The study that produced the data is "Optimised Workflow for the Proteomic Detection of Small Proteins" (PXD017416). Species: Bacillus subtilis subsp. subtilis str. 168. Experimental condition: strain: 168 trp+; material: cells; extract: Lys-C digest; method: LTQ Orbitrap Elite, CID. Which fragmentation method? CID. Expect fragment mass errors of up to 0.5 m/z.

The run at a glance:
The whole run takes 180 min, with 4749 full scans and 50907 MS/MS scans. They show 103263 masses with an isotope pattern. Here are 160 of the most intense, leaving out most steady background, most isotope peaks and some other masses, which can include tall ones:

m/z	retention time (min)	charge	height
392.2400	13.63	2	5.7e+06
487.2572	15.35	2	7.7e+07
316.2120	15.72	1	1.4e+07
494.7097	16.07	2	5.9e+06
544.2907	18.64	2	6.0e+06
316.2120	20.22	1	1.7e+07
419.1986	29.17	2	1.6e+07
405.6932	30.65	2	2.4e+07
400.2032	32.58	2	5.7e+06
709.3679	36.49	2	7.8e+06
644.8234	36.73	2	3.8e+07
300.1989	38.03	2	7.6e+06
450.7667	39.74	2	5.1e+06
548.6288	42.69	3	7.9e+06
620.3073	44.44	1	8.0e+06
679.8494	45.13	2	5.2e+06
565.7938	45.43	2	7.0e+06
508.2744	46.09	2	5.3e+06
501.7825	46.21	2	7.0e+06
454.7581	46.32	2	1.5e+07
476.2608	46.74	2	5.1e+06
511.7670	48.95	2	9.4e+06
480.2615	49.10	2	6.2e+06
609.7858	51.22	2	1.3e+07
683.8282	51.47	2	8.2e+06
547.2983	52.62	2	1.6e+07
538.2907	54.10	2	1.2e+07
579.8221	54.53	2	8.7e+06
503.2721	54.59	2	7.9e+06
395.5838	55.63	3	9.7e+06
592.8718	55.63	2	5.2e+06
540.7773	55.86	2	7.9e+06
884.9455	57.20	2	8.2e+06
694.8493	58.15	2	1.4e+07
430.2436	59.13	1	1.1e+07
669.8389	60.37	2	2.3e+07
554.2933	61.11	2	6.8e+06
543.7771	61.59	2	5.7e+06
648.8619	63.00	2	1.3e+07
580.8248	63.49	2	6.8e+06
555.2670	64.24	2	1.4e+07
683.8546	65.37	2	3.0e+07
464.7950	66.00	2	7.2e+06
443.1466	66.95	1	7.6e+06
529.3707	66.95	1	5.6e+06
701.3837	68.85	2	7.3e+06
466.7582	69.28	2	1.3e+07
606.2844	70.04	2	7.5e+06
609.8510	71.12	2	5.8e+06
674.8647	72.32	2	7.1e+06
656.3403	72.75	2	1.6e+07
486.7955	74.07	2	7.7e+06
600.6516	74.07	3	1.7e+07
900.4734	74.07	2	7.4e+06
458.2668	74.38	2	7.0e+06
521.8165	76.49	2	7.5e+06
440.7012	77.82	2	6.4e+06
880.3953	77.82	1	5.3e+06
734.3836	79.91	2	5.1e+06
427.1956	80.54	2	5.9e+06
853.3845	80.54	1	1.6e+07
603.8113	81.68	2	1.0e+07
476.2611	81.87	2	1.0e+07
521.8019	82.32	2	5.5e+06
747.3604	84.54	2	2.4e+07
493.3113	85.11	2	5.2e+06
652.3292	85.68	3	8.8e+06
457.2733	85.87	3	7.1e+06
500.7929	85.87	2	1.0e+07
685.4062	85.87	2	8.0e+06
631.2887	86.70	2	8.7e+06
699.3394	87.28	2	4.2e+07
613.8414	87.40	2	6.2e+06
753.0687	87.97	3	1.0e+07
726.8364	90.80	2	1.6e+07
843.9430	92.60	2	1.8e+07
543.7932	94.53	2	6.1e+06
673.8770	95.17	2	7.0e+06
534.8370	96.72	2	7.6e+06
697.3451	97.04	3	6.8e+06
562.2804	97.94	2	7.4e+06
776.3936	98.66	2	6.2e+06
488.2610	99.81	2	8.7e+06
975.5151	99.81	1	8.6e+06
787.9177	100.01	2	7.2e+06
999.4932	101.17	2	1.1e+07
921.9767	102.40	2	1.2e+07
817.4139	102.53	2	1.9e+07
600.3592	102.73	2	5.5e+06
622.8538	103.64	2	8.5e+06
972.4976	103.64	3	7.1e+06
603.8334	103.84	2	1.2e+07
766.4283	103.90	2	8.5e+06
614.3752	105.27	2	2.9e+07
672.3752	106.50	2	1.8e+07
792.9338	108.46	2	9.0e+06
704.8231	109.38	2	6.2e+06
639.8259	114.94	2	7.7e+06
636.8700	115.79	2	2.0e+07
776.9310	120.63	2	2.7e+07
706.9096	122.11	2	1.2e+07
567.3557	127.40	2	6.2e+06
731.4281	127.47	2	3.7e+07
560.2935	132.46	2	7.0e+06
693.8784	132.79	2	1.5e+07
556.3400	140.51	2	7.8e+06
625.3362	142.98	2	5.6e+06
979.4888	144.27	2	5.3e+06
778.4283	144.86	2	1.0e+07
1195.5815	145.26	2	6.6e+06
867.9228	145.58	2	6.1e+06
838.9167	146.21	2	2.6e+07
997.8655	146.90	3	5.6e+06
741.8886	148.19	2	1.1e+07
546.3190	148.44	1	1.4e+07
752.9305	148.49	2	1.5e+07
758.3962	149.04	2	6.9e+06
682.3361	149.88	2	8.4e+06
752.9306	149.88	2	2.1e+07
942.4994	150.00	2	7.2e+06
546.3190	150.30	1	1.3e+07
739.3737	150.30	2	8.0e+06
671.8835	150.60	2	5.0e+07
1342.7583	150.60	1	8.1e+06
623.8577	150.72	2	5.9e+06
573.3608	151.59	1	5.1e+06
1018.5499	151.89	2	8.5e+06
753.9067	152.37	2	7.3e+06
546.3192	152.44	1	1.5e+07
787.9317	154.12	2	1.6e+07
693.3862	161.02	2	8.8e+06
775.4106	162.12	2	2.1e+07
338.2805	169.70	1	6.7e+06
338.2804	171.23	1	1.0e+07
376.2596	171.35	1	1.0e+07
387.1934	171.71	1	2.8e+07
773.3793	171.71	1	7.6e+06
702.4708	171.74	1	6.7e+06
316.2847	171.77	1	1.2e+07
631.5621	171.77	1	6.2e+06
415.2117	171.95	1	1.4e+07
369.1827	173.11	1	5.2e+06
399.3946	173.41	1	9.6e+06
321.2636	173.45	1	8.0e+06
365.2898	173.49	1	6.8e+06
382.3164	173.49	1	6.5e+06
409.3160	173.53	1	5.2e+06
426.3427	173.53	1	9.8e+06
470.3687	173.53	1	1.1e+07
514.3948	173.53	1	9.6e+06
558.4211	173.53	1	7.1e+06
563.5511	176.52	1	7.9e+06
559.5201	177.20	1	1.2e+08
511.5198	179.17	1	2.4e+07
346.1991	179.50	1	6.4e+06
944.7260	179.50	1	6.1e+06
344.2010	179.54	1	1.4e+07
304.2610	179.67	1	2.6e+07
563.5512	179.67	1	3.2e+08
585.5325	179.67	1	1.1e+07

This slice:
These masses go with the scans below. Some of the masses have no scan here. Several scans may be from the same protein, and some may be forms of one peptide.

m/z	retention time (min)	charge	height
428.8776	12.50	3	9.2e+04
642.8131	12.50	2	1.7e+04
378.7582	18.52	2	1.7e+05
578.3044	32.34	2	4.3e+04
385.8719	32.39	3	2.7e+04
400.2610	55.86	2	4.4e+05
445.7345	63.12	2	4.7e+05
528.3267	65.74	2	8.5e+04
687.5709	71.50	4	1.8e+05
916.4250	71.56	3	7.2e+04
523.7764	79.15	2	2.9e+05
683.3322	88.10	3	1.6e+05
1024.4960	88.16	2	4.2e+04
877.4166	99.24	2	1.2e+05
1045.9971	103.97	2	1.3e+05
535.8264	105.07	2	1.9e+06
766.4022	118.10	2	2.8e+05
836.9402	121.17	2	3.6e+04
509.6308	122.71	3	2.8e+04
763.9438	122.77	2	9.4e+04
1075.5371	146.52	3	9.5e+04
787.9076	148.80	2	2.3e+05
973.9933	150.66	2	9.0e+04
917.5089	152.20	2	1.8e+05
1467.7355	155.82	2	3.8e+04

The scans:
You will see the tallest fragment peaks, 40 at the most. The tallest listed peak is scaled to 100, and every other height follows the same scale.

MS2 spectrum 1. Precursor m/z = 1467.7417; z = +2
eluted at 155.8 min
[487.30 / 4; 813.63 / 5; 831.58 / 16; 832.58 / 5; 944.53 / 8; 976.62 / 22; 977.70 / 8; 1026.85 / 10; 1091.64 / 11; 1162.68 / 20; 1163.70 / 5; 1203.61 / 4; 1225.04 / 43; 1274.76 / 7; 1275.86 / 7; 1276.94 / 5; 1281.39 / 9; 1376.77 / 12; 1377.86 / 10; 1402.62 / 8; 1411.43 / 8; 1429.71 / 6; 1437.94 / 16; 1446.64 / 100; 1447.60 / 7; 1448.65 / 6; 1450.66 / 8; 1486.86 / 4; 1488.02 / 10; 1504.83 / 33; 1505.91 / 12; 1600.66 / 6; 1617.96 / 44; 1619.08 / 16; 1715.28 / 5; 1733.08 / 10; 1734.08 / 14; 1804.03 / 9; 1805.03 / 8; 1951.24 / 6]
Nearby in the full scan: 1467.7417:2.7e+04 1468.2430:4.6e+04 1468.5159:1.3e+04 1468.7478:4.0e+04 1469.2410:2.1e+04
Interpretation: [Carbamyl]-AQMLPLADTFADIGATIADNFQTNKPK - 80% or another sequence or form - 20%
From: Phosphopentomutase (drm, P46353), if the peptide is right
Annotated peaks: 487.30 = b4 | 976.62 = y8 | 977.70 = y8 iso1 | 1026.85 = y19²⁺ | 1091.64 = y9 | 1162.68 = y10 | 1163.70 = y10 iso1 | 1225.04 = y23²⁺ | 1275.86 = y11 | 1276.94 = y11 iso1 | 1281.39 = y24²⁺ | 1376.77 = y12 | 1377.86 = y12 iso1 | 1429.71 = y13-H2O | 1486.86 = y14-H2O | 1504.83 = y14 | 1505.91 = y14 iso1 | 1617.96 = y15 | 1619.08 = y15 iso1 | 1733.08 = y16 | 1804.03 = y17 | 1805.03 = y17 iso1 | 1951.24 = y18

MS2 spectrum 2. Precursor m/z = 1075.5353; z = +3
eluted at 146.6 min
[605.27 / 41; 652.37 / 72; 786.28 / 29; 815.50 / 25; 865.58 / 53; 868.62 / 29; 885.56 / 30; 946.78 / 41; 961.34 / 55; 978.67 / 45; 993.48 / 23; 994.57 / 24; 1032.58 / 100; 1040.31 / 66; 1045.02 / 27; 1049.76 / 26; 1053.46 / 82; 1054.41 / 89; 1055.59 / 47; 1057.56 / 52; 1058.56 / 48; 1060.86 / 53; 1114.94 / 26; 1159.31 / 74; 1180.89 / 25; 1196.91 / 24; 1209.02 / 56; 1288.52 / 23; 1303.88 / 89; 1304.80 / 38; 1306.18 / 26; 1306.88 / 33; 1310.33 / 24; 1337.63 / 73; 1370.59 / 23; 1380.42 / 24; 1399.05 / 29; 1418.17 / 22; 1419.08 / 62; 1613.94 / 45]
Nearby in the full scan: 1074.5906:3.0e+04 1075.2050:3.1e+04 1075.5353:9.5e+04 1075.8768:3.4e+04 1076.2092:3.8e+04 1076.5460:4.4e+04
Interpretation: SDNAYQ[Deamidated]EVSLEQLSKIDPDILFISANEGK - 35% or SDN[Deamidated]AYQEVSLEQLSKIDPDILFISANEGK - 30% or SDNAYQEVSLEQ[Deamidated]LSKIDPDILFISANEGK - 15% or another sequence or form - 20%
From: Fe(3+)-citrate-binding protein YfmC (yfmC, O34348), if the peptide is right
Annotated peaks (top candidate): 605.27 = y6 | 865.58 = y8 | 946.78 = y25³⁺ | 961.34 = b17²⁺ | 978.67 = y9 | 994.57 = y18²⁺ | 1159.31 = y21²⁺ | 1180.89 = b21²⁺ | 1209.02 = y22²⁺ | 1303.88 = y12 | 1304.80 = y12 iso1 | 1419.08 = y13 or y25²⁺

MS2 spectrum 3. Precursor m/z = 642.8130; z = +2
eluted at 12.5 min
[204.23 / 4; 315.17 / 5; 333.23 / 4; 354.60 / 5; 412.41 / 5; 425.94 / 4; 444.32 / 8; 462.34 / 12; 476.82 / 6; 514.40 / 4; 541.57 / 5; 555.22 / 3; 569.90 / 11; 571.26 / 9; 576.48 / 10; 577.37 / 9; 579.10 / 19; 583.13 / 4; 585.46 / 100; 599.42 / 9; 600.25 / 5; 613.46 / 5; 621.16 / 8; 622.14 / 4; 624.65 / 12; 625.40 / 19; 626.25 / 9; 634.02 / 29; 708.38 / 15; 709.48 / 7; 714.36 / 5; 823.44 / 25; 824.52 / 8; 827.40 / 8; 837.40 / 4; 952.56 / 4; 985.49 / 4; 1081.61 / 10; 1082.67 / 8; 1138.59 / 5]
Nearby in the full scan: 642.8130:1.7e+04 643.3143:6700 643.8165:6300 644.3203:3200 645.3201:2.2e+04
Interpretation: DSRVIHDEEGK - 99%
From: Fe(3+)-citrate-binding protein YfmC (yfmC, O34348)
Annotated peaks: 204.23 = y2 | 315.17 = y3-H2O | 333.23 = y3 | 412.41 = b7²⁺ | 444.32 = y4-H2O | 462.34 = y4 | 476.82 = b8²⁺ | 569.90 = b10²⁺ | 571.26 = b5 | 576.48 = y10-H2O²⁺ | 585.46 = y10²⁺ | 634.02 = prec-H2O²⁺ | 708.38 = b6 | 709.48 = b6 iso1 | 714.36 = y6 | 823.44 = b7 | 824.52 = b7 iso1 | 827.40 = y7 | 952.56 = b8 | 1081.61 = b9 | 1138.59 = b10

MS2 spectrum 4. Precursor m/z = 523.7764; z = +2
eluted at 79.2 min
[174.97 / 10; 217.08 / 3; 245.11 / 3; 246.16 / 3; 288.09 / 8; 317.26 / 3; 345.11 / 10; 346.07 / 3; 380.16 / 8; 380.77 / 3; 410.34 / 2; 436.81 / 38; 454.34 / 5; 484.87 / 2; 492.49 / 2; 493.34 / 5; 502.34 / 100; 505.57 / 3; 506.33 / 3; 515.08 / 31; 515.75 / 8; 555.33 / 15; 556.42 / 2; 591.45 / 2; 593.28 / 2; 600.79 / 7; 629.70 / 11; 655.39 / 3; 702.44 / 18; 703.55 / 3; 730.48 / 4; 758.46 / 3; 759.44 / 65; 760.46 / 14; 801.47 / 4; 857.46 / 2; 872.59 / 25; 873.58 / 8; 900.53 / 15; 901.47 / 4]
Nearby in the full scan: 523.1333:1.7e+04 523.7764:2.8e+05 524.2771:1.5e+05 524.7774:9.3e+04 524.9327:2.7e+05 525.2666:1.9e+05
Interpretation: [Carbamyl]-MLGFTHAVK - 90%
From: Fe(3+)-citrate-binding protein YfmC (yfmC, O34348)
Annotated peaks: 174.97 = b1 | 288.09 = b2 | 345.11 = b3 | 380.16 = y7²⁺ | 436.81 = y8²⁺ | 454.34 = y4 | 515.08 = prec-H2O²⁺ | 515.75 = prec-NH3²⁺ | 555.33 = y5 | 556.42 = y5 iso1 | 593.28 = b5 | 702.44 = y6 | 703.55 = y6 iso1 | 730.48 = b6 | 759.44 = y7 | 760.46 = y7 iso1 | 801.47 = b7 | 872.59 = y8 | 873.58 = y8 iso1 | 900.53 = b8 | 901.47 = b8 iso1

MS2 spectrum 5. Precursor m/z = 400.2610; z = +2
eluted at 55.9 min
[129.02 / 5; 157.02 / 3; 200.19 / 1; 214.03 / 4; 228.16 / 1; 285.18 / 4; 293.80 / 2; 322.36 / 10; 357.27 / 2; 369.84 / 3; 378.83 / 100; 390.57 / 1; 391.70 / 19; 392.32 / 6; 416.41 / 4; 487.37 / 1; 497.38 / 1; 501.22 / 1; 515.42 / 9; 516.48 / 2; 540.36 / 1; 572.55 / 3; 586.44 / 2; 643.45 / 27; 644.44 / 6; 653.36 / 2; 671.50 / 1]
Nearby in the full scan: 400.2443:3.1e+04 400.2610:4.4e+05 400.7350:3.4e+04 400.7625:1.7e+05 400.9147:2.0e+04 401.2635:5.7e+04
Interpretation: [Carbamyl]-IGAVRLK - 85% or another sequence or form - 15%
From: ATP synthase epsilon chain (atpC, P37812)
Annotated peaks: 157.02 = b1 | 214.03 = b2 | 285.18 = b3 | 322.36 = y6²⁺ | 416.41 = y3 | 515.42 = y4 | 516.48 = y4 iso1 | 540.36 = b5 | 586.44 = y5 | 643.45 = y6 | 644.44 = y6 iso1 | 653.36 = b6

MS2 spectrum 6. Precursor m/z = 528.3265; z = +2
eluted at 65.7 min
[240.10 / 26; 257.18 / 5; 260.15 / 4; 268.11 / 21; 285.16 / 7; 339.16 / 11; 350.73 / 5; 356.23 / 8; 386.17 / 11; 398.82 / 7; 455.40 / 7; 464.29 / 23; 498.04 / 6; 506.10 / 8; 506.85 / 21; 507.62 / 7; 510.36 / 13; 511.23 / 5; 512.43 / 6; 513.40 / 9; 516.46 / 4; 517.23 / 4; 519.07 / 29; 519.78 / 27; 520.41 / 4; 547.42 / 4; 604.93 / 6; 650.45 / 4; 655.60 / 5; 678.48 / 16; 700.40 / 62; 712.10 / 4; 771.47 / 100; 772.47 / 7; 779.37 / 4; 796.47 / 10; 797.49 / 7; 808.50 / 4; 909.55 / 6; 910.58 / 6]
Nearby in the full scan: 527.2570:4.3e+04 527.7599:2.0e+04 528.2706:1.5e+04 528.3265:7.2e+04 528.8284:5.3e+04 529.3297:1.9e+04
Interpretation: K[Carbamyl]IAPTIELK - 40% or [Carbamyl]-KIAPTIELK - 25% or another sequence or form - 35%
From: Fe(3+)-citrate-binding protein YfmC (yfmC, O34348), if the peptide is right
Annotated peaks (top candidate): 257.18 = a2 | 260.15 = y2 | 268.11 = b2-NH3 | 285.16 = b2 | 339.16 = b3-NH3 | 350.73 = y6²⁺ | 356.23 = b3 | 386.17 = y7²⁺ | 519.07 = prec-H2O²⁺ | 650.45 = b6-NH3 | 700.40 = y6 | 771.47 = y7 | 772.47 = y7 iso1 | 779.37 = b7-NH3 | 796.47 = b7 | 909.55 = b8

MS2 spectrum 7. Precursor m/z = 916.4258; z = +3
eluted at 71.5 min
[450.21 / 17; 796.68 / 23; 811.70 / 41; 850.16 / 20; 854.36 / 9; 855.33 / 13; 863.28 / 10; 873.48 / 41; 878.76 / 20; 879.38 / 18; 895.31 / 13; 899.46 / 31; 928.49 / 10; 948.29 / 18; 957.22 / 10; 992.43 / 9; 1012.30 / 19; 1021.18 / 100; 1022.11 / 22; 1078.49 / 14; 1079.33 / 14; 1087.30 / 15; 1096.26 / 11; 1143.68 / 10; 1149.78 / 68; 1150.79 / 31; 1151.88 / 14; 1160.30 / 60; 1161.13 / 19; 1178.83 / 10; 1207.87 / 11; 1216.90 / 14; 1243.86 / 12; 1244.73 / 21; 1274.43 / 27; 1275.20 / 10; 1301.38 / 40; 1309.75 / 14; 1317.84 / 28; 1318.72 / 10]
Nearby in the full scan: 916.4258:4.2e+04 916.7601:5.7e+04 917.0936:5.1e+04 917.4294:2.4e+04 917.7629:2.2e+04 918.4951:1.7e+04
Interpretation: ISDIYDGEGITSSRRTVSNMDGMDK - 90%
From: Phosphopentomutase (drm, P46353)
Annotated peaks: 450.21 = y4 | 811.70 = y22³⁺ | 879.38 = y8-H2O | 899.46 = y16²⁺ | 992.43 = y18²⁺ | 1021.18 = y19²⁺ | 1078.49 = y20²⁺ | 1149.78 = b21²⁺ | 1160.30 = y21²⁺ | 1216.90 = y22²⁺ | 1243.86 = b23²⁺ | 1274.43 = y23²⁺ | 1301.38 = b24²⁺ | 1317.84 = y24²⁺

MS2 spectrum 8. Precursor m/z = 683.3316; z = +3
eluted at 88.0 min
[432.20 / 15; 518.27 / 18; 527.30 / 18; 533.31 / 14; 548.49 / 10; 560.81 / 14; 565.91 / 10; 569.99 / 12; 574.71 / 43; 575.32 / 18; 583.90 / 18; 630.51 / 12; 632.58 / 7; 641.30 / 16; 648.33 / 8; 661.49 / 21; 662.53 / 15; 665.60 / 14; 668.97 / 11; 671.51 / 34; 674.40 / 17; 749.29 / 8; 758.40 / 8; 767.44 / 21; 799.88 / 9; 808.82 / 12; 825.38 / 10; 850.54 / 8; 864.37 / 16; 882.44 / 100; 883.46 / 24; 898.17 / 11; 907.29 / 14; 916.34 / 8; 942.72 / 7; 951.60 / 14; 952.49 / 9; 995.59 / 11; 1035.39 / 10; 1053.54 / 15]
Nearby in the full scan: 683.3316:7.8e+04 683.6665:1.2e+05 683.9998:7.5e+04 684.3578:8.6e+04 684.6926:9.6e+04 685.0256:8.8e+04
Interpretation: SREATYDETIDSFTTIAK - 90%
From: Fe(3+)-citrate-binding protein YfmC (yfmC, O34348)
Annotated peaks: 432.20 = y4 | 518.27 = b9-H2O²⁺ | 527.30 = b9²⁺ or b5-H2O | 533.31 = y5 | 574.71 = b10-H2O²⁺ | 583.90 = b10²⁺ | 641.30 = b11²⁺ | 758.40 = b13²⁺ | 767.44 = y7 | 799.88 = b14-H2O²⁺ | 808.82 = b14²⁺ | 850.54 = b15-H2O²⁺ | 882.44 = y8 | 883.46 = y8 iso1 | 916.34 = b16²⁺ | 951.60 = b17²⁺ | 995.59 = y9 | 1035.39 = b9-H2O | 1053.54 = b9

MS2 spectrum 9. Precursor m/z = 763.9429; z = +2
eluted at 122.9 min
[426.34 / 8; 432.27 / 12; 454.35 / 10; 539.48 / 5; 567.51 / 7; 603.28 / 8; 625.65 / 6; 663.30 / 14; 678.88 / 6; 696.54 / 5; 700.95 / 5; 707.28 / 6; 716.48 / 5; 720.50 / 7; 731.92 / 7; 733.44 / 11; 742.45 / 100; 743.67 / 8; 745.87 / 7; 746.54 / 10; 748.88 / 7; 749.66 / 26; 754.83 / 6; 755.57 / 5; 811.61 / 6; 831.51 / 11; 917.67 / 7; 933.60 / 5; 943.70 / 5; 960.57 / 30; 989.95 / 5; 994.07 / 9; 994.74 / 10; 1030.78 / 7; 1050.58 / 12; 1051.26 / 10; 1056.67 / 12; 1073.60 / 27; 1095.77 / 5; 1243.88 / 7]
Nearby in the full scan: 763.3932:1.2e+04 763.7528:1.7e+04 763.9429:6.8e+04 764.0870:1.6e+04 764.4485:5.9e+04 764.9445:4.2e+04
Interpretation: LGLGLIEDIK[Carbamyl]GVEK - 90%
From: Phosphopentomutase (drm, P46353)
Annotated peaks: 426.34 = a5 | 432.27 = y4 | 454.35 = b5 | 539.48 = a6 | 567.51 = b6 | 603.28 = y5 | 678.88 = y12²⁺ | 696.54 = b7 | 716.48 = y6 | 811.61 = b8 | 831.51 = y7 | 960.57 = y8 | 1056.67 = y9-NH3 | 1073.60 = y9 | 1095.77 = b10

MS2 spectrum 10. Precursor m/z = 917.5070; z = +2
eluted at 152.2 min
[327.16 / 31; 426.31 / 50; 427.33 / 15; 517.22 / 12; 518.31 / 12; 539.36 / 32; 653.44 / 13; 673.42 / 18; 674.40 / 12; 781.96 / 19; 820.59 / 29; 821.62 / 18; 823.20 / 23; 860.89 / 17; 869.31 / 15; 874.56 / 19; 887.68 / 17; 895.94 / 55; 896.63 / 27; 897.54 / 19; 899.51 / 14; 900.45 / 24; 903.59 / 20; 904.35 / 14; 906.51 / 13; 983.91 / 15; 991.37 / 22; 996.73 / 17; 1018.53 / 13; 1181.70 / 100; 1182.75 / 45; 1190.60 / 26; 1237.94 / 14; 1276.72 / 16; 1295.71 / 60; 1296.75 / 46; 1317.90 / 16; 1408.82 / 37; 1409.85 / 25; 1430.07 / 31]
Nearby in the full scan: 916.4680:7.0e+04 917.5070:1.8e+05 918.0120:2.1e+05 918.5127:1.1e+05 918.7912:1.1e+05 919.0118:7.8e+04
Interpretation: [Carbamyl]-GLLVINPTYFGVAADLK - 85% or another sequence or form - 15%
From: Arginine decarboxylase (speA, P21885)
Annotated peaks: 327.16 = b3 | 426.31 = b4 | 427.33 = b4 iso1 | 517.22 = y5 | 539.36 = b5 | 653.44 = b6 | 673.42 = y7 | 820.59 = y8 | 821.62 = y8 iso1 | 1181.70 = y11 | 1182.75 = y11 iso1 | 1295.71 = y12 | 1296.75 = y12 iso1 | 1317.90 = b12 | 1408.82 = y13 | 1409.85 = y13 iso1

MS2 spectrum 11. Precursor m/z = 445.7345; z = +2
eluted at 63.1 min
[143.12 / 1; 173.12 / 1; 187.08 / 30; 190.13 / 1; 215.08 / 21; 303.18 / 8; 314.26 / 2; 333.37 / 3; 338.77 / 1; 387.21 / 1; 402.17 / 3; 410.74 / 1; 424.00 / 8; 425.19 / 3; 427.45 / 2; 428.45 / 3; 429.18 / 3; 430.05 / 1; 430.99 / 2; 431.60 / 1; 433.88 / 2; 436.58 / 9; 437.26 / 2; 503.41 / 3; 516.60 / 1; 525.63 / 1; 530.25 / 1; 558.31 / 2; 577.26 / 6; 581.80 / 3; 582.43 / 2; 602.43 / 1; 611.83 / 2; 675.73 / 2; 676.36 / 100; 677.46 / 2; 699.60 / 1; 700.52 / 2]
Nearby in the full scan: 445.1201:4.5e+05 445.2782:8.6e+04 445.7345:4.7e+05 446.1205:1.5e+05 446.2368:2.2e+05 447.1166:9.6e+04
Interpretation: TIVDEWK - 95%
From: Fe(3+)-citrate-binding protein YfmC (yfmC, O34348)
Annotated peaks: 187.08 = a2 | 215.08 = b2 | 333.37 = y2 | 429.18 = b4 | 430.05 = b4 iso1 | 436.58 = prec-H2O²⁺ | 577.26 = y4 | 676.36 = y5 | 677.46 = y5 iso1

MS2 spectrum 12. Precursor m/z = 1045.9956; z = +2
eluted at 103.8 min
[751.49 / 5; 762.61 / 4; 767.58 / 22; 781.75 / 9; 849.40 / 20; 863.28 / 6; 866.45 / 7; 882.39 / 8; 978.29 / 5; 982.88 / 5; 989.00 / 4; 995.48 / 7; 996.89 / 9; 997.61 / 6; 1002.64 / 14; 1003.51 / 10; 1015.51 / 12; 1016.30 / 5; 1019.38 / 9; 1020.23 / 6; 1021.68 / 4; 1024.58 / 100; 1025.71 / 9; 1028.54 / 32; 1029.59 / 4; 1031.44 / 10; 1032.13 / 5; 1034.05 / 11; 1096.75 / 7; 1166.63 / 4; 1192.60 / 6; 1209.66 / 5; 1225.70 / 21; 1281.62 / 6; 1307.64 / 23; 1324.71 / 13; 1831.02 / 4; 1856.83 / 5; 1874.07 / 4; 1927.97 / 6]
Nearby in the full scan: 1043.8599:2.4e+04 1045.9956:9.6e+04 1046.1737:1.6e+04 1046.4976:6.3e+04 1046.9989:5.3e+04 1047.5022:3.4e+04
Interpretation: [Carbamyl]-SREATYDETIDSFTTIAK - 35% or another sequence or form - 65%
From: Fe(3+)-citrate-binding protein YfmC (yfmC, O34348), if the peptide is right
Annotated peaks: 751.49 = b6 | 767.58 = y7 | 849.40 = b7-NH3 | 866.45 = b7 | 882.39 = y8 | 978.29 = b8-NH3 | 1096.75 = y10 | 1192.60 = b10-NH3 | 1209.66 = b10 | 1225.70 = y11 | 1307.64 = b11-NH3 | 1324.71 = b11 | 1856.83 = b16-NH3 | 1874.07 = b16 | 1927.97 = b17-NH3

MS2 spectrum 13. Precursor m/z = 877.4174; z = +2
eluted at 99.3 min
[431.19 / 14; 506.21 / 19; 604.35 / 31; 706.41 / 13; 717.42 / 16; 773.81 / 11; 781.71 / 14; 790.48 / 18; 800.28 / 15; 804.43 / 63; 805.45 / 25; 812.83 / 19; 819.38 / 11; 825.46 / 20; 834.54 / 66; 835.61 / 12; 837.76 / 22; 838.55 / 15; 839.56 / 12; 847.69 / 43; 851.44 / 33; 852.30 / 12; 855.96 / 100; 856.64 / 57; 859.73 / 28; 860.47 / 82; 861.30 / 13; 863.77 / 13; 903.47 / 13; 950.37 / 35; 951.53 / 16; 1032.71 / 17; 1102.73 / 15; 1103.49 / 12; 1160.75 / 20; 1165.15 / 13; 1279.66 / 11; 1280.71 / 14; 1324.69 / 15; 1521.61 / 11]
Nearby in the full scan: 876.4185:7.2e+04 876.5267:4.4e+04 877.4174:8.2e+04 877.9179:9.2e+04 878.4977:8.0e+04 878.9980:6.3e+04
Interpretation: [Carbamyl]-SDNAYQEVSLEQLSK - 85% or another sequence or form - 15%
From: Fe(3+)-citrate-binding protein YfmC (yfmC, O34348)
Annotated peaks: 431.19 = b4 | 604.35 = y5 | 717.42 = y6 | 804.43 = y7 | 805.45 = y7 iso1 | 851.44 = b7 | 852.30 = b7 iso1 | 903.47 = y8 | 950.37 = b8 | 951.53 = b8 iso1 | 1032.71 = y9 | 1160.75 = y10 | 1279.66 = b11

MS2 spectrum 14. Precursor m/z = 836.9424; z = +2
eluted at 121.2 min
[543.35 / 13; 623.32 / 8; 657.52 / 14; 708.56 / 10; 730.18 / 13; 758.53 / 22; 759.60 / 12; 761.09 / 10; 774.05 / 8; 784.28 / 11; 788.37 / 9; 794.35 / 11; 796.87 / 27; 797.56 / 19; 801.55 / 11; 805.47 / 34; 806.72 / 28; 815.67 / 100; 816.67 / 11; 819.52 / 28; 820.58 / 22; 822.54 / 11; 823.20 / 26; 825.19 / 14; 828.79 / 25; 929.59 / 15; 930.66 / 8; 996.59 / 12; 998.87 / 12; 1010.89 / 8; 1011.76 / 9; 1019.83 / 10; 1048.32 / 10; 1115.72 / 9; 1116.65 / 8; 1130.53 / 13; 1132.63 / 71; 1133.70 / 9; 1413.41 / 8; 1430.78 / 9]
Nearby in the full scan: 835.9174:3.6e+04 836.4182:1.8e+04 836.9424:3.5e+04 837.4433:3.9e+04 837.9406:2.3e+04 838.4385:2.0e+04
Interpretation: TIVDEWK[Carbamyl]TNPLWK - 85% or another sequence or form - 15%
From: Fe(3+)-citrate-binding protein YfmC (yfmC, O34348)
Annotated peaks: 543.35 = y4 | 657.52 = y5 | 730.18 = y11²⁺ | 758.53 = y6 | 759.60 = y6 iso1 | 929.59 = y7 | 930.66 = y7 iso1 | 1115.72 = y8 | 1116.65 = y8 iso1 | 1130.53 = b9

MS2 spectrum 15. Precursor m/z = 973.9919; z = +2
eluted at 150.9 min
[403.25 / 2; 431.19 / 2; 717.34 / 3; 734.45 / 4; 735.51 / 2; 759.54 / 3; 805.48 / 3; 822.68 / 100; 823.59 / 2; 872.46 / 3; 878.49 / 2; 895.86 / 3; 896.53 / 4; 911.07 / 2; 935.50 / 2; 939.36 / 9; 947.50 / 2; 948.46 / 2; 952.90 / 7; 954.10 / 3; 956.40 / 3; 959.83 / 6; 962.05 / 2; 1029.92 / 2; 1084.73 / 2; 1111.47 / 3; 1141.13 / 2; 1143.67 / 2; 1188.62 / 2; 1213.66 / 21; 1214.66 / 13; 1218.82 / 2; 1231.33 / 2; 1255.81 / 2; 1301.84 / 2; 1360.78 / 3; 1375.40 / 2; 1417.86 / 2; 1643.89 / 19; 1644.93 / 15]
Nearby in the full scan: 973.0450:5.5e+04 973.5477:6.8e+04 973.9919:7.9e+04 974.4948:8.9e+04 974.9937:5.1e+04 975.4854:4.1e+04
Interpretation: [Carbamidomethyl]-VFPEGFPDELLQELEK - 85% or another sequence or form - 15%
From: Phosphopentomutase (drm, P46353)
Annotated peaks: 717.34 = b6-NH3 | 734.45 = b6 | 735.51 = b6 iso1 | 759.54 = y6 | 822.68 = y14²⁺ | 872.46 = y7 | 1188.62 = b10 | 1213.66 = y10 | 1214.66 = y10 iso1 | 1360.78 = y11 | 1643.89 = y14 | 1644.93 = y14 iso1

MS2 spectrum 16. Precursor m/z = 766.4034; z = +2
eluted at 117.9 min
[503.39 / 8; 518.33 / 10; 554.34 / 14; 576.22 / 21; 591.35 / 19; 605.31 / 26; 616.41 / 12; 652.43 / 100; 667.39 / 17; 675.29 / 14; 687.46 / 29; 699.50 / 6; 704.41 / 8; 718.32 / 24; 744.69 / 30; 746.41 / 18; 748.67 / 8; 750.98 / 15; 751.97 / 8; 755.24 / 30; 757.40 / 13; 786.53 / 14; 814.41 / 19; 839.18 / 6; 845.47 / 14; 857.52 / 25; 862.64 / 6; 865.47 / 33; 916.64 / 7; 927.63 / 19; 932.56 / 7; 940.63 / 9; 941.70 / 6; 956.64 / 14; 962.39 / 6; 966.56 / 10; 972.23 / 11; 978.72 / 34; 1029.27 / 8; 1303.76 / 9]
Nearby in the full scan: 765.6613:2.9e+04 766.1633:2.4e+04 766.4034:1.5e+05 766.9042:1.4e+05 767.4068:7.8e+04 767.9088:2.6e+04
Interpretation: IDPDILFISANEGK - 90%
From: Fe(3+)-citrate-binding protein YfmC (yfmC, O34348)
Annotated peaks: 518.33 = y5 | 554.34 = b5 | 605.31 = y6 | 652.43 = y12²⁺ | 667.39 = b6 | 718.32 = y7 | 757.40 = prec-H2O²⁺ | 814.41 = b7 | 865.47 = y8 | 927.63 = b8 | 978.72 = y9 | 1303.76 = y12

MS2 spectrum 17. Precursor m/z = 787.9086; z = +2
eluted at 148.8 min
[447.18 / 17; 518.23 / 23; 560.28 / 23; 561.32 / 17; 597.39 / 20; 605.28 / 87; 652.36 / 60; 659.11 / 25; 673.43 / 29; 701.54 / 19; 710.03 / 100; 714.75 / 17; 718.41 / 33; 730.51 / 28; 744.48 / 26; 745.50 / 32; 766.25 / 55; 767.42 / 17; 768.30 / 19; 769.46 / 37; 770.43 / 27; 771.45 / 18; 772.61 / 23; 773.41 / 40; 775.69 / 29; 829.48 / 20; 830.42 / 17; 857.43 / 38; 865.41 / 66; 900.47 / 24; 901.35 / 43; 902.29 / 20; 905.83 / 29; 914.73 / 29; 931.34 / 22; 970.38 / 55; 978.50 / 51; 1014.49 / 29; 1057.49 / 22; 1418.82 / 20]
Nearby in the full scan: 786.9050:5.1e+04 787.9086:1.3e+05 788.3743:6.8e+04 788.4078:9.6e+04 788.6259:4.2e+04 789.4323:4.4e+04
Compared with scan 16, the neutral mass is about 43.01 Da heavier. Shared peaks include that scan's y5, y6, y7, y8, y9 and y12²⁺. Moved by the same mass: scan 16's b5 to 597.39, b7 to 857.43, b8 to 970.38.
Interpretation: [Carbamyl]-IDPDILFISANEGK - 85% or another sequence or form - 15%
From: Fe(3+)-citrate-binding protein YfmC (yfmC, O34348)
Annotated peaks: 447.18 = y4 | 518.23 = y5 | 597.39 = b5 | 605.28 = y6 | 652.36 = y12²⁺ | 710.03 = y13²⁺ | 718.41 = y7 | 829.48 = a7 | 857.43 = b7 | 865.41 = y8 | 970.38 = b8 | 978.50 = y9 | 1057.49 = b9 | 1418.82 = y13

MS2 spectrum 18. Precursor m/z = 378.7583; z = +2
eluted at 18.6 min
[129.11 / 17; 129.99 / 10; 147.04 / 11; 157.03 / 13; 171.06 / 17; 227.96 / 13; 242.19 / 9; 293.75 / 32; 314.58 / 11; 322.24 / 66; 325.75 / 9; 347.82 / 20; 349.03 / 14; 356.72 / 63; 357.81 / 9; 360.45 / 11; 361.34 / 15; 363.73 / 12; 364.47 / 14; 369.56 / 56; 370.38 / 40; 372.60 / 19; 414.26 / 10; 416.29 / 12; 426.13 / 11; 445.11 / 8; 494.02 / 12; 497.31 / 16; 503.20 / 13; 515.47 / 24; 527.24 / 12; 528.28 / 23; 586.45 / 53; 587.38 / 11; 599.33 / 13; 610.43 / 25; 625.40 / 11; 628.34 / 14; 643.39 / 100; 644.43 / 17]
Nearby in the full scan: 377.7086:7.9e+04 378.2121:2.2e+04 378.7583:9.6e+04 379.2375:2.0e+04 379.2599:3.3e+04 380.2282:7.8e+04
Compared with scan 5, this peptide measures about 43.01 Da lighter. Recurring here: scan 5's y3, y4, y5, y6 and y6²⁺. Shifted by that mass: scan 5's b2 to 171.06, b3 to 242.19, b5 to 497.31, b6 to 610.43.
Interpretation: IGAVRLK - 99%
From: ATP synthase epsilon chain (atpC, P37812)
Annotated peaks: 129.11 = y1-H2O | 147.04 = y1 | 171.06 = b2 | 242.19 = b3 | 293.75 = y5²⁺ | 322.24 = y6²⁺ | 369.56 = prec-H2O²⁺ | 416.29 = y3 | 497.31 = b5 | 515.47 = y4 | 586.45 = y5 | 587.38 = y5 iso1 | 610.43 = b6 | 643.39 = y6 | 644.43 = y6 iso1

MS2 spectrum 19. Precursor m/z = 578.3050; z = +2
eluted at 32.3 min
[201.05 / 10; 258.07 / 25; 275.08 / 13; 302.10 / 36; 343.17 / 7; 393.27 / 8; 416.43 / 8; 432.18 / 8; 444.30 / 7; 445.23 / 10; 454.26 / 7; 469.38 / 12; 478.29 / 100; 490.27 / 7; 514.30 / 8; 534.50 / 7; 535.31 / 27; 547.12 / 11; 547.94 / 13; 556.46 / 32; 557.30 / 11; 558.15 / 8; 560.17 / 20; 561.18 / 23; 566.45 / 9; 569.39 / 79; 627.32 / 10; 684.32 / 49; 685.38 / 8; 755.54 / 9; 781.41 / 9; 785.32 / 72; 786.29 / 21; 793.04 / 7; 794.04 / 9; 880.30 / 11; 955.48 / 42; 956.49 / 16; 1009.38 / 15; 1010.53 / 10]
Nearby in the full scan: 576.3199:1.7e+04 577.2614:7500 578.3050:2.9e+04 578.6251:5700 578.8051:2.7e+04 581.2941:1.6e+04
Interpretation: SLGLTGHDVEK - 99%
From: Arginine decarboxylase (speA, P21885)
Annotated peaks: 201.05 = b2 | 258.07 = b3 | 343.17 = a4 | 393.27 = y7²⁺ | 444.30 = a5 | 454.26 = b5-H2O | 469.38 = y9-H2O²⁺ | 478.29 = y9²⁺ | 490.27 = y4 | 569.39 = prec-H2O²⁺ | 627.32 = y5 | 684.32 = y6 | 685.38 = y6 iso1 | 781.41 = b8 | 785.32 = y7 | 786.29 = y7 iso1 | 880.30 = b9 | 955.48 = y9 | 956.49 = y9 iso1 | 1009.38 = b10 | 1010.53 = b10 iso1

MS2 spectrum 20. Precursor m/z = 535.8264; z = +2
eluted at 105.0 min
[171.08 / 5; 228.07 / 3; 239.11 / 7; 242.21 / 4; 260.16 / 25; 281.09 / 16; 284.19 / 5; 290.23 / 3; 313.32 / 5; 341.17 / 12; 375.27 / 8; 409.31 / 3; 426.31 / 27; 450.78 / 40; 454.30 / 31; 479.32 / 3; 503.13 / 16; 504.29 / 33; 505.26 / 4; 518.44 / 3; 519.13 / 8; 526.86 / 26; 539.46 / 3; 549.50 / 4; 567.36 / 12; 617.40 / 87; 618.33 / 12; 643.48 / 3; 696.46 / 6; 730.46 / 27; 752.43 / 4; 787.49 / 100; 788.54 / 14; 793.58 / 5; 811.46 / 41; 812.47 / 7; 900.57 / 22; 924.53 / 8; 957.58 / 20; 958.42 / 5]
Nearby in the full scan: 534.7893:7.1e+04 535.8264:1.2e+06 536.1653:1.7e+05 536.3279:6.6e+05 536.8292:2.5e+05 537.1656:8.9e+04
Relative to scan 9, the neutral mass is about 456.23 Da lighter. Shared peaks include scan 9's b5, b6, b7 and b8. Moved by the same mass, divided by the ion's charge: scan 9's y6 to 260.16 (y2 here), y7 to 375.27 (y3 here), y8 to 504.29 (y4 here), y9 to 617.40 (y5 here), y12²⁺ to 450.78 (y8²⁺ here).
Interpretation: LGLGLIEDIK - 99%
From: Phosphopentomutase (drm, P46353)
Annotated peaks: 171.08 = b2 | 242.21 = y2-H2O | 260.16 = y2 | 284.19 = b3 | 313.32 = a4 | 341.17 = b4 | 375.27 = y3 | 426.31 = a5 | 450.78 = y8²⁺ | 454.30 = b5 | 479.32 = y9²⁺ | 504.29 = y4 | 505.26 = y4 iso1 | 526.86 = prec-H2O²⁺ | 539.46 = a6 | 549.50 = b6-H2O | 567.36 = b6 | 617.40 = y5 | 618.33 = y5 iso1 | 696.46 = b7 | 730.46 = y6 | 787.49 = y7 | 788.54 = y7 iso1 | 793.58 = b8-H2O | 811.46 = b8 | 812.47 = b8 iso1 | 900.57 = y8 | 924.53 = b9 | 957.58 = y9 | 958.42 = y9 iso1

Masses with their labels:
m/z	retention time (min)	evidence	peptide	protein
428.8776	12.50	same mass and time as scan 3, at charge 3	DSRVIHDEEGK	yfmC
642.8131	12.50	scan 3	DSRVIHDEEGK	yfmC
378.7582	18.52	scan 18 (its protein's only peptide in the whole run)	IGAVRLK	atpC (rests on one peptide)
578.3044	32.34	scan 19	SLGLTGHDVEK	speA
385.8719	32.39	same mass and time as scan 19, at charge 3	SLGLTGHDVEK	speA
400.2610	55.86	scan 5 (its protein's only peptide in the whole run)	[Carbamyl]-IGAVRLK	atpC (rests on one peptide)
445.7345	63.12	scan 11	TIVDEWK	yfmC
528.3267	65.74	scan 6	K[Carbamyl]IAPTIELK (only a guess)	yfmC, if the peptide is right
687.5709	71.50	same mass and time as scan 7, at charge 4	ISDIYDGEGITSSRRTVSNMDGMDK	drm
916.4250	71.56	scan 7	ISDIYDGEGITSSRRTVSNMDGMDK	drm
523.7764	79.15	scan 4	[Carbamyl]-MLGFTHAVK	yfmC
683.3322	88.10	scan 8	SREATYDETIDSFTTIAK	yfmC
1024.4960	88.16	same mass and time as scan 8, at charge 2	SREATYDETIDSFTTIAK	yfmC
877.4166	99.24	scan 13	[Carbamyl]-SDNAYQEVSLEQLSK	yfmC
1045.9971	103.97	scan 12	[Carbamyl]-SREATYDETIDSFTTIAK (only a guess)	yfmC, if the peptide is right
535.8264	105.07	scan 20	LGLGLIEDIK	drm
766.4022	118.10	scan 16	IDPDILFISANEGK	yfmC
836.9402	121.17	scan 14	TIVDEWK[Carbamyl]TNPLWK	yfmC
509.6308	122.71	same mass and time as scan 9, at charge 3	LGLGLIEDIK[Carbamyl]GVEK	drm
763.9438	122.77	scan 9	LGLGLIEDIK[Carbamyl]GVEK	drm
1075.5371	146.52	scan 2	SDNAYQ[Deamidated]EVSLEQLSKIDPDILFISANEGK (only a guess)	yfmC, if the peptide is right
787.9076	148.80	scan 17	[Carbamyl]-IDPDILFISANEGK	yfmC
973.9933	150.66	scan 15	[Carbamidomethyl]-VFPEGFPDELLQELEK	drm
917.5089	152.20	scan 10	[Carbamyl]-GLLVINPTYFGVAADLK	speA
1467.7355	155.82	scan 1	[Carbamyl]-AQMLPLADTFADIGATIADNFQTNKPK (uncertain)	drm, if the peptide is right

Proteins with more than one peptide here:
- Scans 3, 4, 8, 11, 13, 14, 16 and 17: 7 peptides of Fe(3+)-citrate-binding protein YfmC (yfmC, O34348). These scans cover residues 41-51, 148-165 and 224-274 of its 315 residues. Scans 2, 6 and 12 may belong here too.
- Scans 7, 9, 15 and 20: 4 peptides of Phosphopentomutase (drm, P46353). These scans cover residues 54-67, 105-120 and 243-267 of its 394 residues. Scan 1 may belong here too.
- Scans 10 and 19: 2 peptides of Arginine decarboxylase (speA, P21885). These scans cover residues 163-179 and 331-341 of its 490 residues.